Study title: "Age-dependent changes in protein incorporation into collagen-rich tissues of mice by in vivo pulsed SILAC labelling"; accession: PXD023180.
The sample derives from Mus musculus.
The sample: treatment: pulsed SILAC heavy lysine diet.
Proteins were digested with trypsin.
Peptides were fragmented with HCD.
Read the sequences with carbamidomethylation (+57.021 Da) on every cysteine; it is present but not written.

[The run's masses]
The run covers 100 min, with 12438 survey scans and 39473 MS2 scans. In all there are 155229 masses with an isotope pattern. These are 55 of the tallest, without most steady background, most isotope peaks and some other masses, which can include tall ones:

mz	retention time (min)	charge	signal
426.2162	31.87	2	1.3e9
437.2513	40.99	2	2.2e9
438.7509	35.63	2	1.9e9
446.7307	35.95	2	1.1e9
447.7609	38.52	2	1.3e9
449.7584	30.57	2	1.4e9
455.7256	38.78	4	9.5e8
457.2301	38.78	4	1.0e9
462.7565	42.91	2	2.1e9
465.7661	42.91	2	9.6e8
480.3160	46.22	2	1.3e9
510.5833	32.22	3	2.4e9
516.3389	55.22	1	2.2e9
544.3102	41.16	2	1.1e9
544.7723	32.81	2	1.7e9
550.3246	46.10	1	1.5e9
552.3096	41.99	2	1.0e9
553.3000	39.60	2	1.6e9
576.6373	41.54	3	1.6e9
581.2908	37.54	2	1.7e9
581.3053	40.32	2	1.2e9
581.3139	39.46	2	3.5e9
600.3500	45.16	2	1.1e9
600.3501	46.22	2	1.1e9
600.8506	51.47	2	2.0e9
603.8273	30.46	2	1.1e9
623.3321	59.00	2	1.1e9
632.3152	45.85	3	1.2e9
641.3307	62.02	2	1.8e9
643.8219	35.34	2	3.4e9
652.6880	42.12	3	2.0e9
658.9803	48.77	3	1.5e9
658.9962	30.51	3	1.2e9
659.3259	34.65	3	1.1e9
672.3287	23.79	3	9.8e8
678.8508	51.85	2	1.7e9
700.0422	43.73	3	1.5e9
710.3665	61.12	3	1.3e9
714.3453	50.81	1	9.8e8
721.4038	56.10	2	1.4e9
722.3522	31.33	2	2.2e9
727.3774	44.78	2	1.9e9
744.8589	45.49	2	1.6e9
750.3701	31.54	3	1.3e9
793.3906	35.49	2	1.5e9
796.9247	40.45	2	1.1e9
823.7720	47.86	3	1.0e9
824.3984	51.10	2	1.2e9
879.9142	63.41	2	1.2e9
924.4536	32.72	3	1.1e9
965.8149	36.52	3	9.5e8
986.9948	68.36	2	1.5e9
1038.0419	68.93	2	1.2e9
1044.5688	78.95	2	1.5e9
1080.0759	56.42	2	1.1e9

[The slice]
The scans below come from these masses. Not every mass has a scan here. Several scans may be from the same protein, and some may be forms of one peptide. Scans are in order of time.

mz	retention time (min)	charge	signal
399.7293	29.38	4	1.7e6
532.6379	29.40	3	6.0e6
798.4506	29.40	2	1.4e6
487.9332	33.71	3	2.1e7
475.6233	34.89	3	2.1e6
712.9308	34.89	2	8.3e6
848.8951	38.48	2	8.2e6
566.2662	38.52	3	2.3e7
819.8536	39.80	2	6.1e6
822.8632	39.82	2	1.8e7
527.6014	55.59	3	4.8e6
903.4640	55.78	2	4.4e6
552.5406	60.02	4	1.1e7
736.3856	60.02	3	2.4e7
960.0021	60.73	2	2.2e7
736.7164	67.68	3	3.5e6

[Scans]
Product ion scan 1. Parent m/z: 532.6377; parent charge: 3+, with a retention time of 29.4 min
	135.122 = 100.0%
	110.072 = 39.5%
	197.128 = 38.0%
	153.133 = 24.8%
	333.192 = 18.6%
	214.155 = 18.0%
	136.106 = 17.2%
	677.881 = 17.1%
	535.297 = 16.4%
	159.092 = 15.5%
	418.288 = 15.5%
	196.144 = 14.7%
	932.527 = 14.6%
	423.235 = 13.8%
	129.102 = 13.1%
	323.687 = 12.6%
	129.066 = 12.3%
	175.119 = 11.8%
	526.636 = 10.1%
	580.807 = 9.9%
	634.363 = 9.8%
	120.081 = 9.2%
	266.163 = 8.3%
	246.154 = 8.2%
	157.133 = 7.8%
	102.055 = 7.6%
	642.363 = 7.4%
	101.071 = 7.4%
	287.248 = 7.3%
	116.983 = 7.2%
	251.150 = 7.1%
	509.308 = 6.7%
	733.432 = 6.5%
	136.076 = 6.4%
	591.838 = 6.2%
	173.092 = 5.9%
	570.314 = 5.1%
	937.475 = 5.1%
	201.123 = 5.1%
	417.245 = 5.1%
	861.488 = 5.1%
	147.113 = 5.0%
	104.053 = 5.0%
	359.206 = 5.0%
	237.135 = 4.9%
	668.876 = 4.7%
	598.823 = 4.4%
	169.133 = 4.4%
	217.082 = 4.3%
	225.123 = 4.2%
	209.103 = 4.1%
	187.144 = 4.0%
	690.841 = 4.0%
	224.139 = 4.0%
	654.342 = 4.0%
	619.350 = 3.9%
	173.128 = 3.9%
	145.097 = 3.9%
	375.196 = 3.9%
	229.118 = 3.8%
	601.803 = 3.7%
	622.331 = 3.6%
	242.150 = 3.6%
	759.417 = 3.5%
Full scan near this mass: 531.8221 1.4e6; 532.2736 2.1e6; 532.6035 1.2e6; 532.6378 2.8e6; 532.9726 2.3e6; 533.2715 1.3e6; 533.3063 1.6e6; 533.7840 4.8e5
Rank 1: QIATLHAQVTDMK(+6)K(+6) (prob. 0.99)
Source protein: Myosin-9 (Myh9, Q8VDD5)
Peak identities:
101.071 → a1
104.053 → immonium M
110.072 → immonium H
135.122 → y1-18
136.106 → y1-17
145.097 → internal AT-28
153.133 → y1
173.092 → internal AT
173.128 → internal VT-28
201.123 → internal VT
209.103 → internal HA
214.155 → a2
217.082 → internal TD
224.139 → b2-18
225.123 → b2-17
242.150 → b2
251.150 → internal LH
266.163 → internal MK(+6)
287.248 → y2
323.687 → b6-18^2
359.206 → b7-18^2
418.288 → y3
423.235 → b8-18^2
509.308 → b5-18
526.636 → p-18^3
535.297 → y9^2
580.807 → b11-18^2
591.838 → y10^2
634.363 → y5
642.363 → y11^2
668.876 → y12-18^2
677.881 → y12^2
733.432 → y6
861.488 → y7
932.527 → y8

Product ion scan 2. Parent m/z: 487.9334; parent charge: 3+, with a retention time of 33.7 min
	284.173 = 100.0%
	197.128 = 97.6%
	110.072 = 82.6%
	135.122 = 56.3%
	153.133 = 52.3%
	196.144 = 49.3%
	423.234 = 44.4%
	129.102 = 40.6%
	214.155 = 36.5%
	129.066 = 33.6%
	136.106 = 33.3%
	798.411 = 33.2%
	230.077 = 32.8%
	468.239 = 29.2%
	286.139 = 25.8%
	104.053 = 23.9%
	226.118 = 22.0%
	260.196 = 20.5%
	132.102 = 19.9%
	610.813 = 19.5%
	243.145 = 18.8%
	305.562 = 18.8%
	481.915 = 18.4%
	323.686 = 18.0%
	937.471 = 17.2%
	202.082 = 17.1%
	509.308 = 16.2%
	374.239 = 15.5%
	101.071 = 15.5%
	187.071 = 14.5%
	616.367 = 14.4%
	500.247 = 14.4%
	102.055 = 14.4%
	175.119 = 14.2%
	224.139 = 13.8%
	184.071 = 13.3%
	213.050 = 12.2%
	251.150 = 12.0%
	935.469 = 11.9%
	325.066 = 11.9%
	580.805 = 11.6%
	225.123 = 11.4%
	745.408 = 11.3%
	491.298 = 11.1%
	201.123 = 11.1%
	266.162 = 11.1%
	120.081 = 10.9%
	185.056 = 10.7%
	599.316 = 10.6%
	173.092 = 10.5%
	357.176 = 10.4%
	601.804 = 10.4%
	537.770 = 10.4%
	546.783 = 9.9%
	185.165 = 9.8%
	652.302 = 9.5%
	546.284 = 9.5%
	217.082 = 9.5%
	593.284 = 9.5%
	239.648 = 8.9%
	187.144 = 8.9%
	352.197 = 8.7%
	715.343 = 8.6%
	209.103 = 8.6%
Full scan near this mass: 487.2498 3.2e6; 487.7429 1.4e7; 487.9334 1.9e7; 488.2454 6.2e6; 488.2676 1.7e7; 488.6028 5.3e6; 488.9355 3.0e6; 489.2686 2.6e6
Compared with scan 1, this peptide measures about 134.11 Da lighter. Shared peaks include that scan's y1. Shifted by that mass, divided by the ion's charge: scan 1's y3 to 284.173 (y2 here), y5 to 500.247 (y4 here), y6 to 599.316 (y5 here), y8 to 798.411 (y7 here), y9^2 to 468.239 (y8^2 here).
Rank 1: QIATLHAQVTDMK(+6) (prob. 0.99)
Source protein: Myosin-9 (Myh9, Q8VDD5)
Peak identities:
101.071 → a1
104.053 → immonium M
110.072 → immonium H
135.122 → y1-18
136.106 → y1-17
153.133 → y1
173.092 → internal AT
201.123 → internal VT
209.103 → internal HA
214.155 → a2
217.082 → internal TD
224.139 → b2-18
225.123 → b2-17
251.150 → internal LH
266.162 → y2-18
284.173 → y2
323.686 → b6-18^2
352.197 → internal TLH
423.234 → b8-18^2
468.239 → y8^2
500.247 → y4
509.308 → b5-18
580.805 → b11-18^2
599.316 → y5
798.411 → y7
935.469 → y8

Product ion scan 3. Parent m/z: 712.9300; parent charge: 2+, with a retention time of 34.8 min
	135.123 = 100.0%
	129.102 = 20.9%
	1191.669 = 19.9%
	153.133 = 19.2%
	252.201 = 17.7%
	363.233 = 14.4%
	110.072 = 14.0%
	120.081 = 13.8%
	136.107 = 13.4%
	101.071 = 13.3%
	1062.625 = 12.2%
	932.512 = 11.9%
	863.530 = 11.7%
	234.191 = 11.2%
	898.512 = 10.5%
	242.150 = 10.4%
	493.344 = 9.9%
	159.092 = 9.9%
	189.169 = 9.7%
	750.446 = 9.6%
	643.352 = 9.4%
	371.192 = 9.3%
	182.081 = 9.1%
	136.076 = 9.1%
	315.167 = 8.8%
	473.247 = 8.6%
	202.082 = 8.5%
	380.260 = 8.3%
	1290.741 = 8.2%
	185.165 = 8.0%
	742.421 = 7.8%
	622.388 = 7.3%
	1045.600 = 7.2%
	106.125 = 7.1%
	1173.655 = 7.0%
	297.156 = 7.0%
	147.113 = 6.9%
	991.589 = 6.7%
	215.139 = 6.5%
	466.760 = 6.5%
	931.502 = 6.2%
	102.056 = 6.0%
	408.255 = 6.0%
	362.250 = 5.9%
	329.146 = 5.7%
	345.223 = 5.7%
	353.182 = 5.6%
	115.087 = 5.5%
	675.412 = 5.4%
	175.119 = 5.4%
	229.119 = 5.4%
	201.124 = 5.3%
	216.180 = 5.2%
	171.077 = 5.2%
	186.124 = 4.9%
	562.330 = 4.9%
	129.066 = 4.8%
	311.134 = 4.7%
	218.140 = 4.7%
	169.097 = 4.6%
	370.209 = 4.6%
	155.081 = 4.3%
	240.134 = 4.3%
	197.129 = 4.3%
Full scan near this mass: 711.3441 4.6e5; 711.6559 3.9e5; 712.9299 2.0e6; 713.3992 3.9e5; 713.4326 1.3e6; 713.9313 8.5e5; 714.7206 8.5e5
Rank 1: K(+6)VEAQLQELQVK(+6) (prob. 0.99)
Source protein: Myosin-9 (Myh9, Q8VDD5)
Peak identities:
101.071 → immonium Q
102.056 → immonium E
135.123 → y1-18
136.107 → y1-17
153.133 → y1
216.180 → b2-18
234.191 → b2
252.201 → y2
311.134 → internal EAQ-18
329.146 → internal EAQ
345.223 → b3-18
353.182 → internal LQE-18
362.250 → y3-18
363.233 → b3
370.209 → internal QLQ
371.192 → internal LQE
380.260 → y3
466.760 → b8^2
493.344 → y4
562.330 → b5
622.388 → y5
675.412 → b6
750.446 → y6
863.530 → y7
932.512 → b8
991.589 → y8
1045.600 → b9
1062.625 → y9
1173.655 → b10
1191.669 → y10
1290.741 → y11

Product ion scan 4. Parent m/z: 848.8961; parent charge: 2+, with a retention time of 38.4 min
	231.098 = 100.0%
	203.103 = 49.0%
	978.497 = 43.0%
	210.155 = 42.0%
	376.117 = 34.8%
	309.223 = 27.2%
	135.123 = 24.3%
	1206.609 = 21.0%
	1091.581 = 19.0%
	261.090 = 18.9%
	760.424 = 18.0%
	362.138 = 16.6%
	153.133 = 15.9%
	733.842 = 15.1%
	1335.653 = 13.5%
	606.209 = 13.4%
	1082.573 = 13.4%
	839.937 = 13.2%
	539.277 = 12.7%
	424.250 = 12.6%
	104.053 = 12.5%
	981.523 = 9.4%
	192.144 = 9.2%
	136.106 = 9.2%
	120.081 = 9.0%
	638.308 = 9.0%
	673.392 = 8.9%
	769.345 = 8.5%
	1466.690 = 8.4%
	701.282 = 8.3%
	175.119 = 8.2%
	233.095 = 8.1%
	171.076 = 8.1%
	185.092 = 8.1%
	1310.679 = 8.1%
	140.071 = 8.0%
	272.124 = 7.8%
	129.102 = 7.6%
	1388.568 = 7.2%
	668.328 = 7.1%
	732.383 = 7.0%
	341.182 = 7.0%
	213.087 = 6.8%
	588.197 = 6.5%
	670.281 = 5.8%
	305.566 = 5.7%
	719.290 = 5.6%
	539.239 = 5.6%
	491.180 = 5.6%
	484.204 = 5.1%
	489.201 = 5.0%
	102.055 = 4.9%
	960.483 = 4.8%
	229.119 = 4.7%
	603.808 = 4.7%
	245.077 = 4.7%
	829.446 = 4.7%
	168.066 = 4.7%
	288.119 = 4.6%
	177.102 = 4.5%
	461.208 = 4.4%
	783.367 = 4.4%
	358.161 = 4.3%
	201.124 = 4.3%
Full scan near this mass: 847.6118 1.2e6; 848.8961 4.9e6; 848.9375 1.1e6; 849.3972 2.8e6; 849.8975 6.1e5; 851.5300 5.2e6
Rank 1: TEMEDLMSSK(+6)DDVGK(+6) (prob. 0.99)
Source protein: Myosin-9 (Myh9, Q8VDD5)
Peak identities:
102.055 → immonium E
104.053 → immonium M
135.123 → y1-18
136.106 → y1-17
153.133 → y1
192.144 → y2-18
201.124 → internal DL-28
203.103 → a2
210.155 → y2
213.087 → b2-18
229.119 → internal DL
231.098 → b2
233.095 → internal EM-28
245.077 → internal ED
261.090 → internal EM
272.124 → internal DVG
309.223 → y3
358.161 → internal EDL
362.138 → b3
376.117 → internal MED
424.250 → y4
489.201 → internal MEDL
491.180 → b4
539.277 → y5
588.197 → b5-18
603.808 → y11^2
606.209 → b5
668.328 → y12^2
673.392 → y6
701.282 → b6-18
719.290 → b6
760.424 → y7
829.446 → y8-18
960.483 → y9-18
978.497 → y9
1091.581 → y10
1206.609 → y11
1335.653 → y12
1388.568 → b12
1466.690 → y13

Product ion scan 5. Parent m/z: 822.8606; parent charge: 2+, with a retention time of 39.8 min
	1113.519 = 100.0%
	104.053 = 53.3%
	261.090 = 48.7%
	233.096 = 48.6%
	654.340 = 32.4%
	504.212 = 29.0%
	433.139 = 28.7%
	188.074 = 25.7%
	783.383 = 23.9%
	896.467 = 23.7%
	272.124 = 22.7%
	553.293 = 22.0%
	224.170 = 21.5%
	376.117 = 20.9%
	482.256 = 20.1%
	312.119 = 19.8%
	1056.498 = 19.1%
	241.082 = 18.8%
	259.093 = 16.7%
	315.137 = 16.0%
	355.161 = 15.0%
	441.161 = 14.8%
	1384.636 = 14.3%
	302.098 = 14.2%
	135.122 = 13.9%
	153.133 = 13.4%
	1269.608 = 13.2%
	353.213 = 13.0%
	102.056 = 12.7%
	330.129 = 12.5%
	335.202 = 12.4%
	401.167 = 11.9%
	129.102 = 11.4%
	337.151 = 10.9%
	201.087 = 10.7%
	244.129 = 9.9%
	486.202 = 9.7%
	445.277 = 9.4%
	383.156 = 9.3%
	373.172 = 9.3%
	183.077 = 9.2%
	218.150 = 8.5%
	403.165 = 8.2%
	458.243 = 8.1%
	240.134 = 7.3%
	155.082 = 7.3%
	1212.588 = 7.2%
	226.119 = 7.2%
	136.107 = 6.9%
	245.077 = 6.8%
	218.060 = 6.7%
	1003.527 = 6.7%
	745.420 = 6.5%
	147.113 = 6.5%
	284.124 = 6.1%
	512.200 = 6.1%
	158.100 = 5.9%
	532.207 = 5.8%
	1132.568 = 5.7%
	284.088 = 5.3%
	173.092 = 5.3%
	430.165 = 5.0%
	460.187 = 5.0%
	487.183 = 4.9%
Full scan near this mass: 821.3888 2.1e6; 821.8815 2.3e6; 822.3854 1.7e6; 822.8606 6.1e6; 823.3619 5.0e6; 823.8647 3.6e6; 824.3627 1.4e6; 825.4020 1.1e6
Rank 1: MEDGVGCLETAEEAK(+6) (prob. 0.99)
Source protein: Myosin-9 (Myh9, Q8VDD5)
Peak identities:
102.056 → immonium E
104.053 → immonium M
135.122 → y1-18
136.107 → y1-17
153.133 → y1
155.082 → internal TA-18
173.092 → internal TA
183.077 → internal AE-18
201.087 → internal AE
218.060 → internal GC
224.170 → y2
233.096 → a2
241.082 → internal EE-18
245.077 → internal ED
259.093 → internal EE
261.090 → b2
272.124 → internal DGV
284.088 → internal EDG-18
302.098 → internal EDG
312.119 → internal AEE-18
330.129 → internal AEE
335.202 → y3-18
353.213 → y3
376.117 → b3
401.167 → internal EDGV
403.165 → internal CLE
433.139 → b4
460.187 → internal GCLE
482.256 → y4
504.212 → a5
532.207 → b5
553.293 → y5
654.340 → y6
783.383 → y7
896.467 → y8
1056.498 → y9
1113.519 → y10
1212.588 → y11
1269.608 → y12
1384.636 → y13

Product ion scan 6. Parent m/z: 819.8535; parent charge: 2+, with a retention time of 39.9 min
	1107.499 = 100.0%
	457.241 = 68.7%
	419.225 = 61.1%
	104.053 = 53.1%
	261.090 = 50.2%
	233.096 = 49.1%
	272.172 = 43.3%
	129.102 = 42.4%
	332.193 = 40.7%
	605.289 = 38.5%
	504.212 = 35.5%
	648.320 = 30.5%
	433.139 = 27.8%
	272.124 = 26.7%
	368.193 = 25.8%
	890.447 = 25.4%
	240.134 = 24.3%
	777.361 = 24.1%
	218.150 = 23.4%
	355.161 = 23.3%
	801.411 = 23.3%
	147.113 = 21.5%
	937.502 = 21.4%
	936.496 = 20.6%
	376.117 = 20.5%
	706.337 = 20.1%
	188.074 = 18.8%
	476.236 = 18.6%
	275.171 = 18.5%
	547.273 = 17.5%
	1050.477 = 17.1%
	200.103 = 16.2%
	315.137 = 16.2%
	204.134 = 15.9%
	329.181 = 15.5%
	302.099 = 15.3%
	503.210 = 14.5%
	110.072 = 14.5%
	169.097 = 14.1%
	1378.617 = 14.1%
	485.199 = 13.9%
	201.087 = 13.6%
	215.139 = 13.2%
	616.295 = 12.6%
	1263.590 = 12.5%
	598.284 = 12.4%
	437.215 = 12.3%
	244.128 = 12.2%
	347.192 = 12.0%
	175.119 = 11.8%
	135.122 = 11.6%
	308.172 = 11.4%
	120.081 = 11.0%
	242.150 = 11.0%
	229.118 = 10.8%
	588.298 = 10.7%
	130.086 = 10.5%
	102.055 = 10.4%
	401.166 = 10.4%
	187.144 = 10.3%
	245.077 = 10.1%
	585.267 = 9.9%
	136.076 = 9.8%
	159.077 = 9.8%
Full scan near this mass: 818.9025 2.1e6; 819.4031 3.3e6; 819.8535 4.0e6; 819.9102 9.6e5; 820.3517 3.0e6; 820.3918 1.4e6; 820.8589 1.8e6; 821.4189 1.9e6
Against scan 5, this peptide measures about 6.01 Da lighter. Shared peaks include that scan's b2, b3 and b4. Moved by the same mass: that scan's y2 to 218.150, y3 to 347.192, y4 to 476.236, y5 to 547.273, y6 to 648.320.
Rank 1: MEDGVGCLETAEEAK (prob. 0.99)
Source protein: Myosin-9 (Myh9, Q8VDD5)
Peak identities:
102.055 → immonium E
104.053 → immonium M
129.102 → y1-18
130.086 → y1-17
147.113 → y1
218.150 → y2
233.096 → a2
261.090 → b2
272.124 → internal DGV
302.099 → internal EDG
329.181 → y3-18
347.192 → y3
376.117 → b3
401.166 → internal EDGV
433.139 → b4
437.215 → y8-17^2
476.236 → y4
504.212 → internal CLET
547.273 → y5
648.320 → y6
777.361 → y7
890.447 → y8
1050.477 → y9
1107.499 → y10
1263.590 → y12
1378.617 → y13

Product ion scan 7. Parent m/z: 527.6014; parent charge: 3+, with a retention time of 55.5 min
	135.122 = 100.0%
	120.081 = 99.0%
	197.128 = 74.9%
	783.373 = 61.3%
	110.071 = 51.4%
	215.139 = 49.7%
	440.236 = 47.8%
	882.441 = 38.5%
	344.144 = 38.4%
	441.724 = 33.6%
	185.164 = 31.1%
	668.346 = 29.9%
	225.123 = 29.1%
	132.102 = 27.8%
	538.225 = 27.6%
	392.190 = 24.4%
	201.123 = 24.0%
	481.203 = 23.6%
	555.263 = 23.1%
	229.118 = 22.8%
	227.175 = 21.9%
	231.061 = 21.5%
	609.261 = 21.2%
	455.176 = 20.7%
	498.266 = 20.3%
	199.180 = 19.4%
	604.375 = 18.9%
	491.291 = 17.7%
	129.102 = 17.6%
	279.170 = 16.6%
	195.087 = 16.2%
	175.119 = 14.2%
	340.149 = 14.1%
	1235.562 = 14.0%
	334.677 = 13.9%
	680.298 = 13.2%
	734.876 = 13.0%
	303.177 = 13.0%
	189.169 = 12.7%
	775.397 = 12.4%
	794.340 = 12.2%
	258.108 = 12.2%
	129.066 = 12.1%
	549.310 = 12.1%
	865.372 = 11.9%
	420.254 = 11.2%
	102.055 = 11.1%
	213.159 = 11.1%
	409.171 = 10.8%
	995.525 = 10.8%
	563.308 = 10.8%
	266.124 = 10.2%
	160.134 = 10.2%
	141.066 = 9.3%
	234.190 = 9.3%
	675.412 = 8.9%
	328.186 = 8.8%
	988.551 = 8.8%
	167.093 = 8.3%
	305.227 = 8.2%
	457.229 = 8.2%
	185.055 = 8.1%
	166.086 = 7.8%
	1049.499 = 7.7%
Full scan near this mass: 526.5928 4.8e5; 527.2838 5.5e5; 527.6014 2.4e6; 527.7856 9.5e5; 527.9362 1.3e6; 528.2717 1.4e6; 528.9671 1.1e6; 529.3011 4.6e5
Rank 1: ELDDLLVDLDHQR (prob. 0.99)
Source protein: Myosin-9 (Myh9, Q8VDD5)
Peak identities:
102.055 → a1
110.071 → immonium H
175.119 → y1
215.139 → a2
225.123 → b2-18
303.177 → y2
328.186 → internal LVD
334.677 → y5^2
340.149 → b3-18
344.144 → internal LDD
392.190 → y6^2
440.236 → y3
441.724 → y7^2
455.176 → b4-18
457.229 → internal LDDL
481.203 → internal DLDH
498.266 → y8^2
555.263 → y4
668.346 → y5
783.373 → y6
882.441 → y7
995.525 → y8

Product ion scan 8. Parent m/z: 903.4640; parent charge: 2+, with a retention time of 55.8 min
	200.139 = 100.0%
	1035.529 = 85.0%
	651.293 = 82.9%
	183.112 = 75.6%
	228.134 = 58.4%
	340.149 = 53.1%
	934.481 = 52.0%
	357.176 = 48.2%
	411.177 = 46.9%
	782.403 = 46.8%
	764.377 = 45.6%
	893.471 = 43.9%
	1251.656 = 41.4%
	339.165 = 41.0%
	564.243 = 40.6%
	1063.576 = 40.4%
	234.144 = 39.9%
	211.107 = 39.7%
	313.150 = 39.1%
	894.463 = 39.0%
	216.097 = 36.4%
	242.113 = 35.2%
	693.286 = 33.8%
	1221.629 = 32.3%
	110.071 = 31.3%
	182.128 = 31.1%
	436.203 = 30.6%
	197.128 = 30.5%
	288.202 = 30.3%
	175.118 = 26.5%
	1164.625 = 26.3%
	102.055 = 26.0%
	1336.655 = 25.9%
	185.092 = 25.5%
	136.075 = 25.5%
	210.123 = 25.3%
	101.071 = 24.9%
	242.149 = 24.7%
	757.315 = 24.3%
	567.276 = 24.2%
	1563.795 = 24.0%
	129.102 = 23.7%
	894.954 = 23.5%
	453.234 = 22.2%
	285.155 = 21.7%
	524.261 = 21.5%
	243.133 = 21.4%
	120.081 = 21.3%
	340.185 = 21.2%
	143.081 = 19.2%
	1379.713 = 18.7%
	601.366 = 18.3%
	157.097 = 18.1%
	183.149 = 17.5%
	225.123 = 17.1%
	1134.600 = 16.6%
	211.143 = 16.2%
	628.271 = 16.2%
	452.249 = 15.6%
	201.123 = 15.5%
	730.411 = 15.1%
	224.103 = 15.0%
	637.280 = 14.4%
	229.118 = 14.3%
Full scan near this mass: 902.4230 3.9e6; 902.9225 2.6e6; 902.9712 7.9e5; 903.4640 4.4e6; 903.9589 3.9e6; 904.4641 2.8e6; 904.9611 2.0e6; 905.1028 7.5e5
Rank 1: QVELDSVTGLLSQSDSK (prob. 0.99)
Source protein: Myosin-9 (Myh9, Q8VDD5)
Peak identities:
101.071 → a1
102.055 → immonium E
129.102 → y1-18
183.112 → internal VT-18
200.139 → a2
201.123 → internal VT
210.123 → b2-18
211.107 → b2-17
216.097 → internal SQ
225.123 → internal EL-18
228.134 → b2
229.118 → internal VE
234.144 → y2
243.133 → internal EL
339.165 → b3-18
340.149 → b3-17
357.176 → b3
436.203 → y4
452.249 → b4-18
453.234 → b4-17
567.276 → b5-18
651.293 → y6
764.377 → y7
934.481 → y9
1035.529 → y10
1134.600 → y11
1221.629 → y12
1336.655 → y13

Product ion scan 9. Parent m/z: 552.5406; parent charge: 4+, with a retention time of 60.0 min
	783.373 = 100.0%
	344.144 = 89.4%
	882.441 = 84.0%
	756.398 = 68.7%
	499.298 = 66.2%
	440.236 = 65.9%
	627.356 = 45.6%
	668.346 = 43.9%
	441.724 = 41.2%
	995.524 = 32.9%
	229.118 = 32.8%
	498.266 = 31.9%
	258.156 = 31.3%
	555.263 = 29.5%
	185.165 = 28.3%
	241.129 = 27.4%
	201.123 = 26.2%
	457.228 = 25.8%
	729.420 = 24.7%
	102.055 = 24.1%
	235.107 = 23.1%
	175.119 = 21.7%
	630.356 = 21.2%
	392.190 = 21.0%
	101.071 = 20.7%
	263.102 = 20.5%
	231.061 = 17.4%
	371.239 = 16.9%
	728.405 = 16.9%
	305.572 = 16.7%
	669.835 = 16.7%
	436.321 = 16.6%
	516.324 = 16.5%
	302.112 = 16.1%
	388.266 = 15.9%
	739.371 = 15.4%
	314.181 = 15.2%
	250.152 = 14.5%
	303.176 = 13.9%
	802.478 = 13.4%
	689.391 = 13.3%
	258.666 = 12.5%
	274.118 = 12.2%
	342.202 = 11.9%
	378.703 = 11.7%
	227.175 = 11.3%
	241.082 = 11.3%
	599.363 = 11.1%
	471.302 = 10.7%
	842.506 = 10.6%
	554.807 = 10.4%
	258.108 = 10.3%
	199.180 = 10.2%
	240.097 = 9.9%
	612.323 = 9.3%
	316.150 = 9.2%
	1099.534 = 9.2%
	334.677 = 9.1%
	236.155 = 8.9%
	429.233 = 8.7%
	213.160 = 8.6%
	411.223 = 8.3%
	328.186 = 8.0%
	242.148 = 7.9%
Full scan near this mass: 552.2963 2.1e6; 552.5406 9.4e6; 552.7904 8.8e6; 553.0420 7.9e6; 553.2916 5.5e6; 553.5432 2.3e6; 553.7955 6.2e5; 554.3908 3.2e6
Against scan 7, the neutral mass is about 626.35 Da heavier. Shared peaks include scan 7's y5, y5^2, y6, y6^2, y7, y7^2, y8 and y8^2.
Rank 1: TRLQQELDDLLVDLDHQR (prob. 0.99)
Source protein: Myosin-9 (Myh9, Q8VDD5)
Peak identities:
101.071 → immonium Q
102.055 → immonium E
175.119 → y1
185.165 → internal LV-28
199.180 → internal LL-28
201.123 → internal LD-28
213.160 → internal LV
227.175 → internal LL
229.118 → internal LD
231.061 → internal DD
240.097 → internal QE-18
241.129 → b2-17
242.148 → internal LQ
250.152 → b4^2
258.108 → internal QE
258.156 → b2
303.176 → y2
314.181 → b5^2
328.186 → internal LVD
334.677 → y5^2
342.202 → internal DLL
344.144 → internal LDD
371.239 → b3
378.703 → b6^2
392.190 → y6^2
440.236 → y3
441.724 → y7^2
457.228 → internal LDDL
471.302 → a4
498.266 → y8^2
499.298 → b4
554.807 → y9^2
555.263 → y4
599.363 → a5
612.323 → y10^2
627.356 → b5
668.346 → y5
669.835 → y11^2
728.405 → a6
739.371 → b6-17
756.398 → b6
783.373 → y6
882.441 → y7
995.524 → y8
1099.534 → b9

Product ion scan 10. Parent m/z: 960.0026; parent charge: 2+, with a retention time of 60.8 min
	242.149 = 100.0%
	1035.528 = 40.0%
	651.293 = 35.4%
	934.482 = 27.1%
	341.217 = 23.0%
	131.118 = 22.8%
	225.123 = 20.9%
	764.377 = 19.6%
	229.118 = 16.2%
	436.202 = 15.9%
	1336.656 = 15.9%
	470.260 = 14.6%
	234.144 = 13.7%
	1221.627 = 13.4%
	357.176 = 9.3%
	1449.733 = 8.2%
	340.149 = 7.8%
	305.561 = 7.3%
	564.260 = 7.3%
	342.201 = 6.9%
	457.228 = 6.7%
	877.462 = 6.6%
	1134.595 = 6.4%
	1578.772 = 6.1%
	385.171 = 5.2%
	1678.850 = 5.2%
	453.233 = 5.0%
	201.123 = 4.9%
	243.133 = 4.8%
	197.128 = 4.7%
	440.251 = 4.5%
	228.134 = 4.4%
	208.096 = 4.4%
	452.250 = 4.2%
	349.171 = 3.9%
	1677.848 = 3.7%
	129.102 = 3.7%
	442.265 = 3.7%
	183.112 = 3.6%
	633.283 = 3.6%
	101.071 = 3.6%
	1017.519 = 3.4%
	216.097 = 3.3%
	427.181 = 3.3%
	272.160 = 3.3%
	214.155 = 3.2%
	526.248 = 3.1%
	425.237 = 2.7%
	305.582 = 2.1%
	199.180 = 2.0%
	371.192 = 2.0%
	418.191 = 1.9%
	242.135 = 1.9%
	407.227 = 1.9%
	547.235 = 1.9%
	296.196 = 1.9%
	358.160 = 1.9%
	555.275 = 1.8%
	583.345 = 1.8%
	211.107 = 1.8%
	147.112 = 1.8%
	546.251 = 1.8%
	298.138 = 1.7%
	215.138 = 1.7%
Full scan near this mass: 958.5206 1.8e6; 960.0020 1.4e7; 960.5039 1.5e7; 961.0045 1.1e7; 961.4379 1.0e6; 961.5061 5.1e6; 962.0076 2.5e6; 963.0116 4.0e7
Relative to scan 8, this peptide measures about 113.08 Da heavier. Shared peaks include that scan's y4, y6, y7, y9, y10, y11, y12 and y13. Moved by the same mass: that scan's b2 to 341.217 (b3 here), b3 to 470.260 (b4 here).
Rank 1: LQVELDSVTGLLSQSDSK (prob. 0.99)
Source protein: Myosin-9 (Myh9, Q8VDD5)
Peak identities:
101.071 → immonium Q
129.102 → y1-18
147.112 → y1
183.112 → internal VT-18
201.123 → internal VT
211.107 → internal VE-18
214.155 → a2
215.138 → internal EL-28
216.097 → internal SQ
225.123 → b2-17
228.134 → internal QV
229.118 → internal VE
234.144 → y2
242.149 → b2
243.133 → internal EL
272.160 → internal TGL
340.149 → internal ELD-18
341.217 → b3
342.201 → internal VEL
349.171 → y3
357.176 → internal QVE
358.160 → internal ELD
418.191 → y4-18
436.202 → y4
442.265 → a4
452.250 → b4-18
453.233 → b4-17
457.228 → internal VELD
470.260 → b4
546.251 → y5-18
547.235 → y5-17
564.260 → y5
583.345 → b5
633.283 → y6-18
651.293 → y6
764.377 → y7
877.462 → y8
934.482 → y9
1017.519 → y10-18
1035.528 → y10
1134.595 → y11
1221.627 → y12
1336.656 → y13
1449.733 → y14
1578.772 → y15
1677.848 → y16
1678.850 → y16 isotope

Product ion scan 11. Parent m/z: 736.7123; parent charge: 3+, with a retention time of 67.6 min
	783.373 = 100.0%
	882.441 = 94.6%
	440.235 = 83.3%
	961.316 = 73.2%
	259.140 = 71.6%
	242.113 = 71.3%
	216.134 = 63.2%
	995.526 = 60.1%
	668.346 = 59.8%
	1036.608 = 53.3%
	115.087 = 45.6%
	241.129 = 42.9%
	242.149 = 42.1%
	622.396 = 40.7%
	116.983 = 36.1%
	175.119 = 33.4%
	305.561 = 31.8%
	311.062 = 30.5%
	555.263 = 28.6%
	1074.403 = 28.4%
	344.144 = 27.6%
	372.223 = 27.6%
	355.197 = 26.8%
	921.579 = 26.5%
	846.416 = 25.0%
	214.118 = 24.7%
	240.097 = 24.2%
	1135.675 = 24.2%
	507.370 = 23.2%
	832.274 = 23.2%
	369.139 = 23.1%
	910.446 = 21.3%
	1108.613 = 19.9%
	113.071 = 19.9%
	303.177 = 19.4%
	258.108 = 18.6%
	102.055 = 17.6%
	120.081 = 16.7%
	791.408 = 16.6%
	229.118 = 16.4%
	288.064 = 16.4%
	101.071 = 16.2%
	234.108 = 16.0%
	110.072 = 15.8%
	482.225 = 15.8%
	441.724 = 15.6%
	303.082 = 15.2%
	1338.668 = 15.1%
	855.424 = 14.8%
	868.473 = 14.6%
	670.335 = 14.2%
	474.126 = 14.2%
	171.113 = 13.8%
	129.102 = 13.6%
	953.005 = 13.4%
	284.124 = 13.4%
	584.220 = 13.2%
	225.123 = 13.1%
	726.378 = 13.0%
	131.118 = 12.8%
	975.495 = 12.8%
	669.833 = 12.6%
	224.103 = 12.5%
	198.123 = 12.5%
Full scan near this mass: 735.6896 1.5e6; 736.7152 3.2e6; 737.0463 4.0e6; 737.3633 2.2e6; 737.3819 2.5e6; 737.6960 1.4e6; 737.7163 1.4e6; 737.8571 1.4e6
Relative to scan 9, the neutral mass is about 0.98 Da heavier. Recurring here: scan 9's y3, y4, y5, y6, y7, y7^2, y8 and y11^2. Moved by the same mass: that scan's b2 to 259.140, b3 to 372.223.
Rank 1: TR(cit)LQQELDDLLVDLDHQR (prob. 0.90)
Source protein: Myosin-9 (Myh9, Q8VDD5)
Peak identities:
101.071 → immonium Q
102.055 → immonium E
110.072 → immonium H
175.119 → y1
229.118 → internal LD
240.097 → internal QE-18
241.129 → b2-18
242.113 → b2-17
242.149 → internal LQ
258.108 → internal QE
259.140 → b2
303.177 → y2
344.144 → internal LDD
355.197 → b3-17
372.223 → b3
440.235 → y3
441.724 → y7^2
555.263 → y4
668.346 → y5
669.833 → y11^2
670.335 → y11^2 isotope
726.378 → y12^2
783.373 → y6
846.416 → y14-17^2
882.441 → y7
910.446 → y15-17^2
975.495 → y16^2
995.526 → y8
1108.613 → y9
1338.668 → y11

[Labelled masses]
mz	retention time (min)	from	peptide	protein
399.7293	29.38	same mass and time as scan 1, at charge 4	QIATLHAQVTDMK(+6)K(+6)	Myh9
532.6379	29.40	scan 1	QIATLHAQVTDMK(+6)K(+6)	Myh9
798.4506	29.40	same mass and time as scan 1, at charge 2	QIATLHAQVTDMK(+6)K(+6)	Myh9
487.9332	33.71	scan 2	QIATLHAQVTDMK(+6)	Myh9
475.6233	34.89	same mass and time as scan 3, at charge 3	K(+6)VEAQLQELQVK(+6)	Myh9
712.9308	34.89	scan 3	K(+6)VEAQLQELQVK(+6)	Myh9
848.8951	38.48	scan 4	TEMEDLMSSK(+6)DDVGK(+6)	Myh9
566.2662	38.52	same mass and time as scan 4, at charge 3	TEMEDLMSSK(+6)DDVGK(+6)	Myh9
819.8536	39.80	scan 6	MEDGVGCLETAEEAK	Myh9
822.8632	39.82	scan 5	MEDGVGCLETAEEAK(+6)	Myh9
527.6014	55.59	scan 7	ELDDLLVDLDHQR	Myh9
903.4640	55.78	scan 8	QVELDSVTGLLSQSDSK	Myh9
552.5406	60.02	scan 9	TRLQQELDDLLVDLDHQR	Myh9
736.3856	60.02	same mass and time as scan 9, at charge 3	TRLQQELDDLLVDLDHQR	Myh9
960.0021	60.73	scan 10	LQVELDSVTGLLSQSDSK	Myh9
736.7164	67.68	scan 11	TR(cit)LQQELDDLLVDLDHQR	Myh9

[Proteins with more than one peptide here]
- Scans 1, 2, 3, 4, 5, 6, 7, 8, 9, 10 and 11: 9 peptides of Myosin-9 (Myh9, Q8VDD5). These scans cover residues 1249-1260, 1278-1295, 1358-1371, 1373-1387, 1416-1433 and 1504-1518 of its 1960 residues.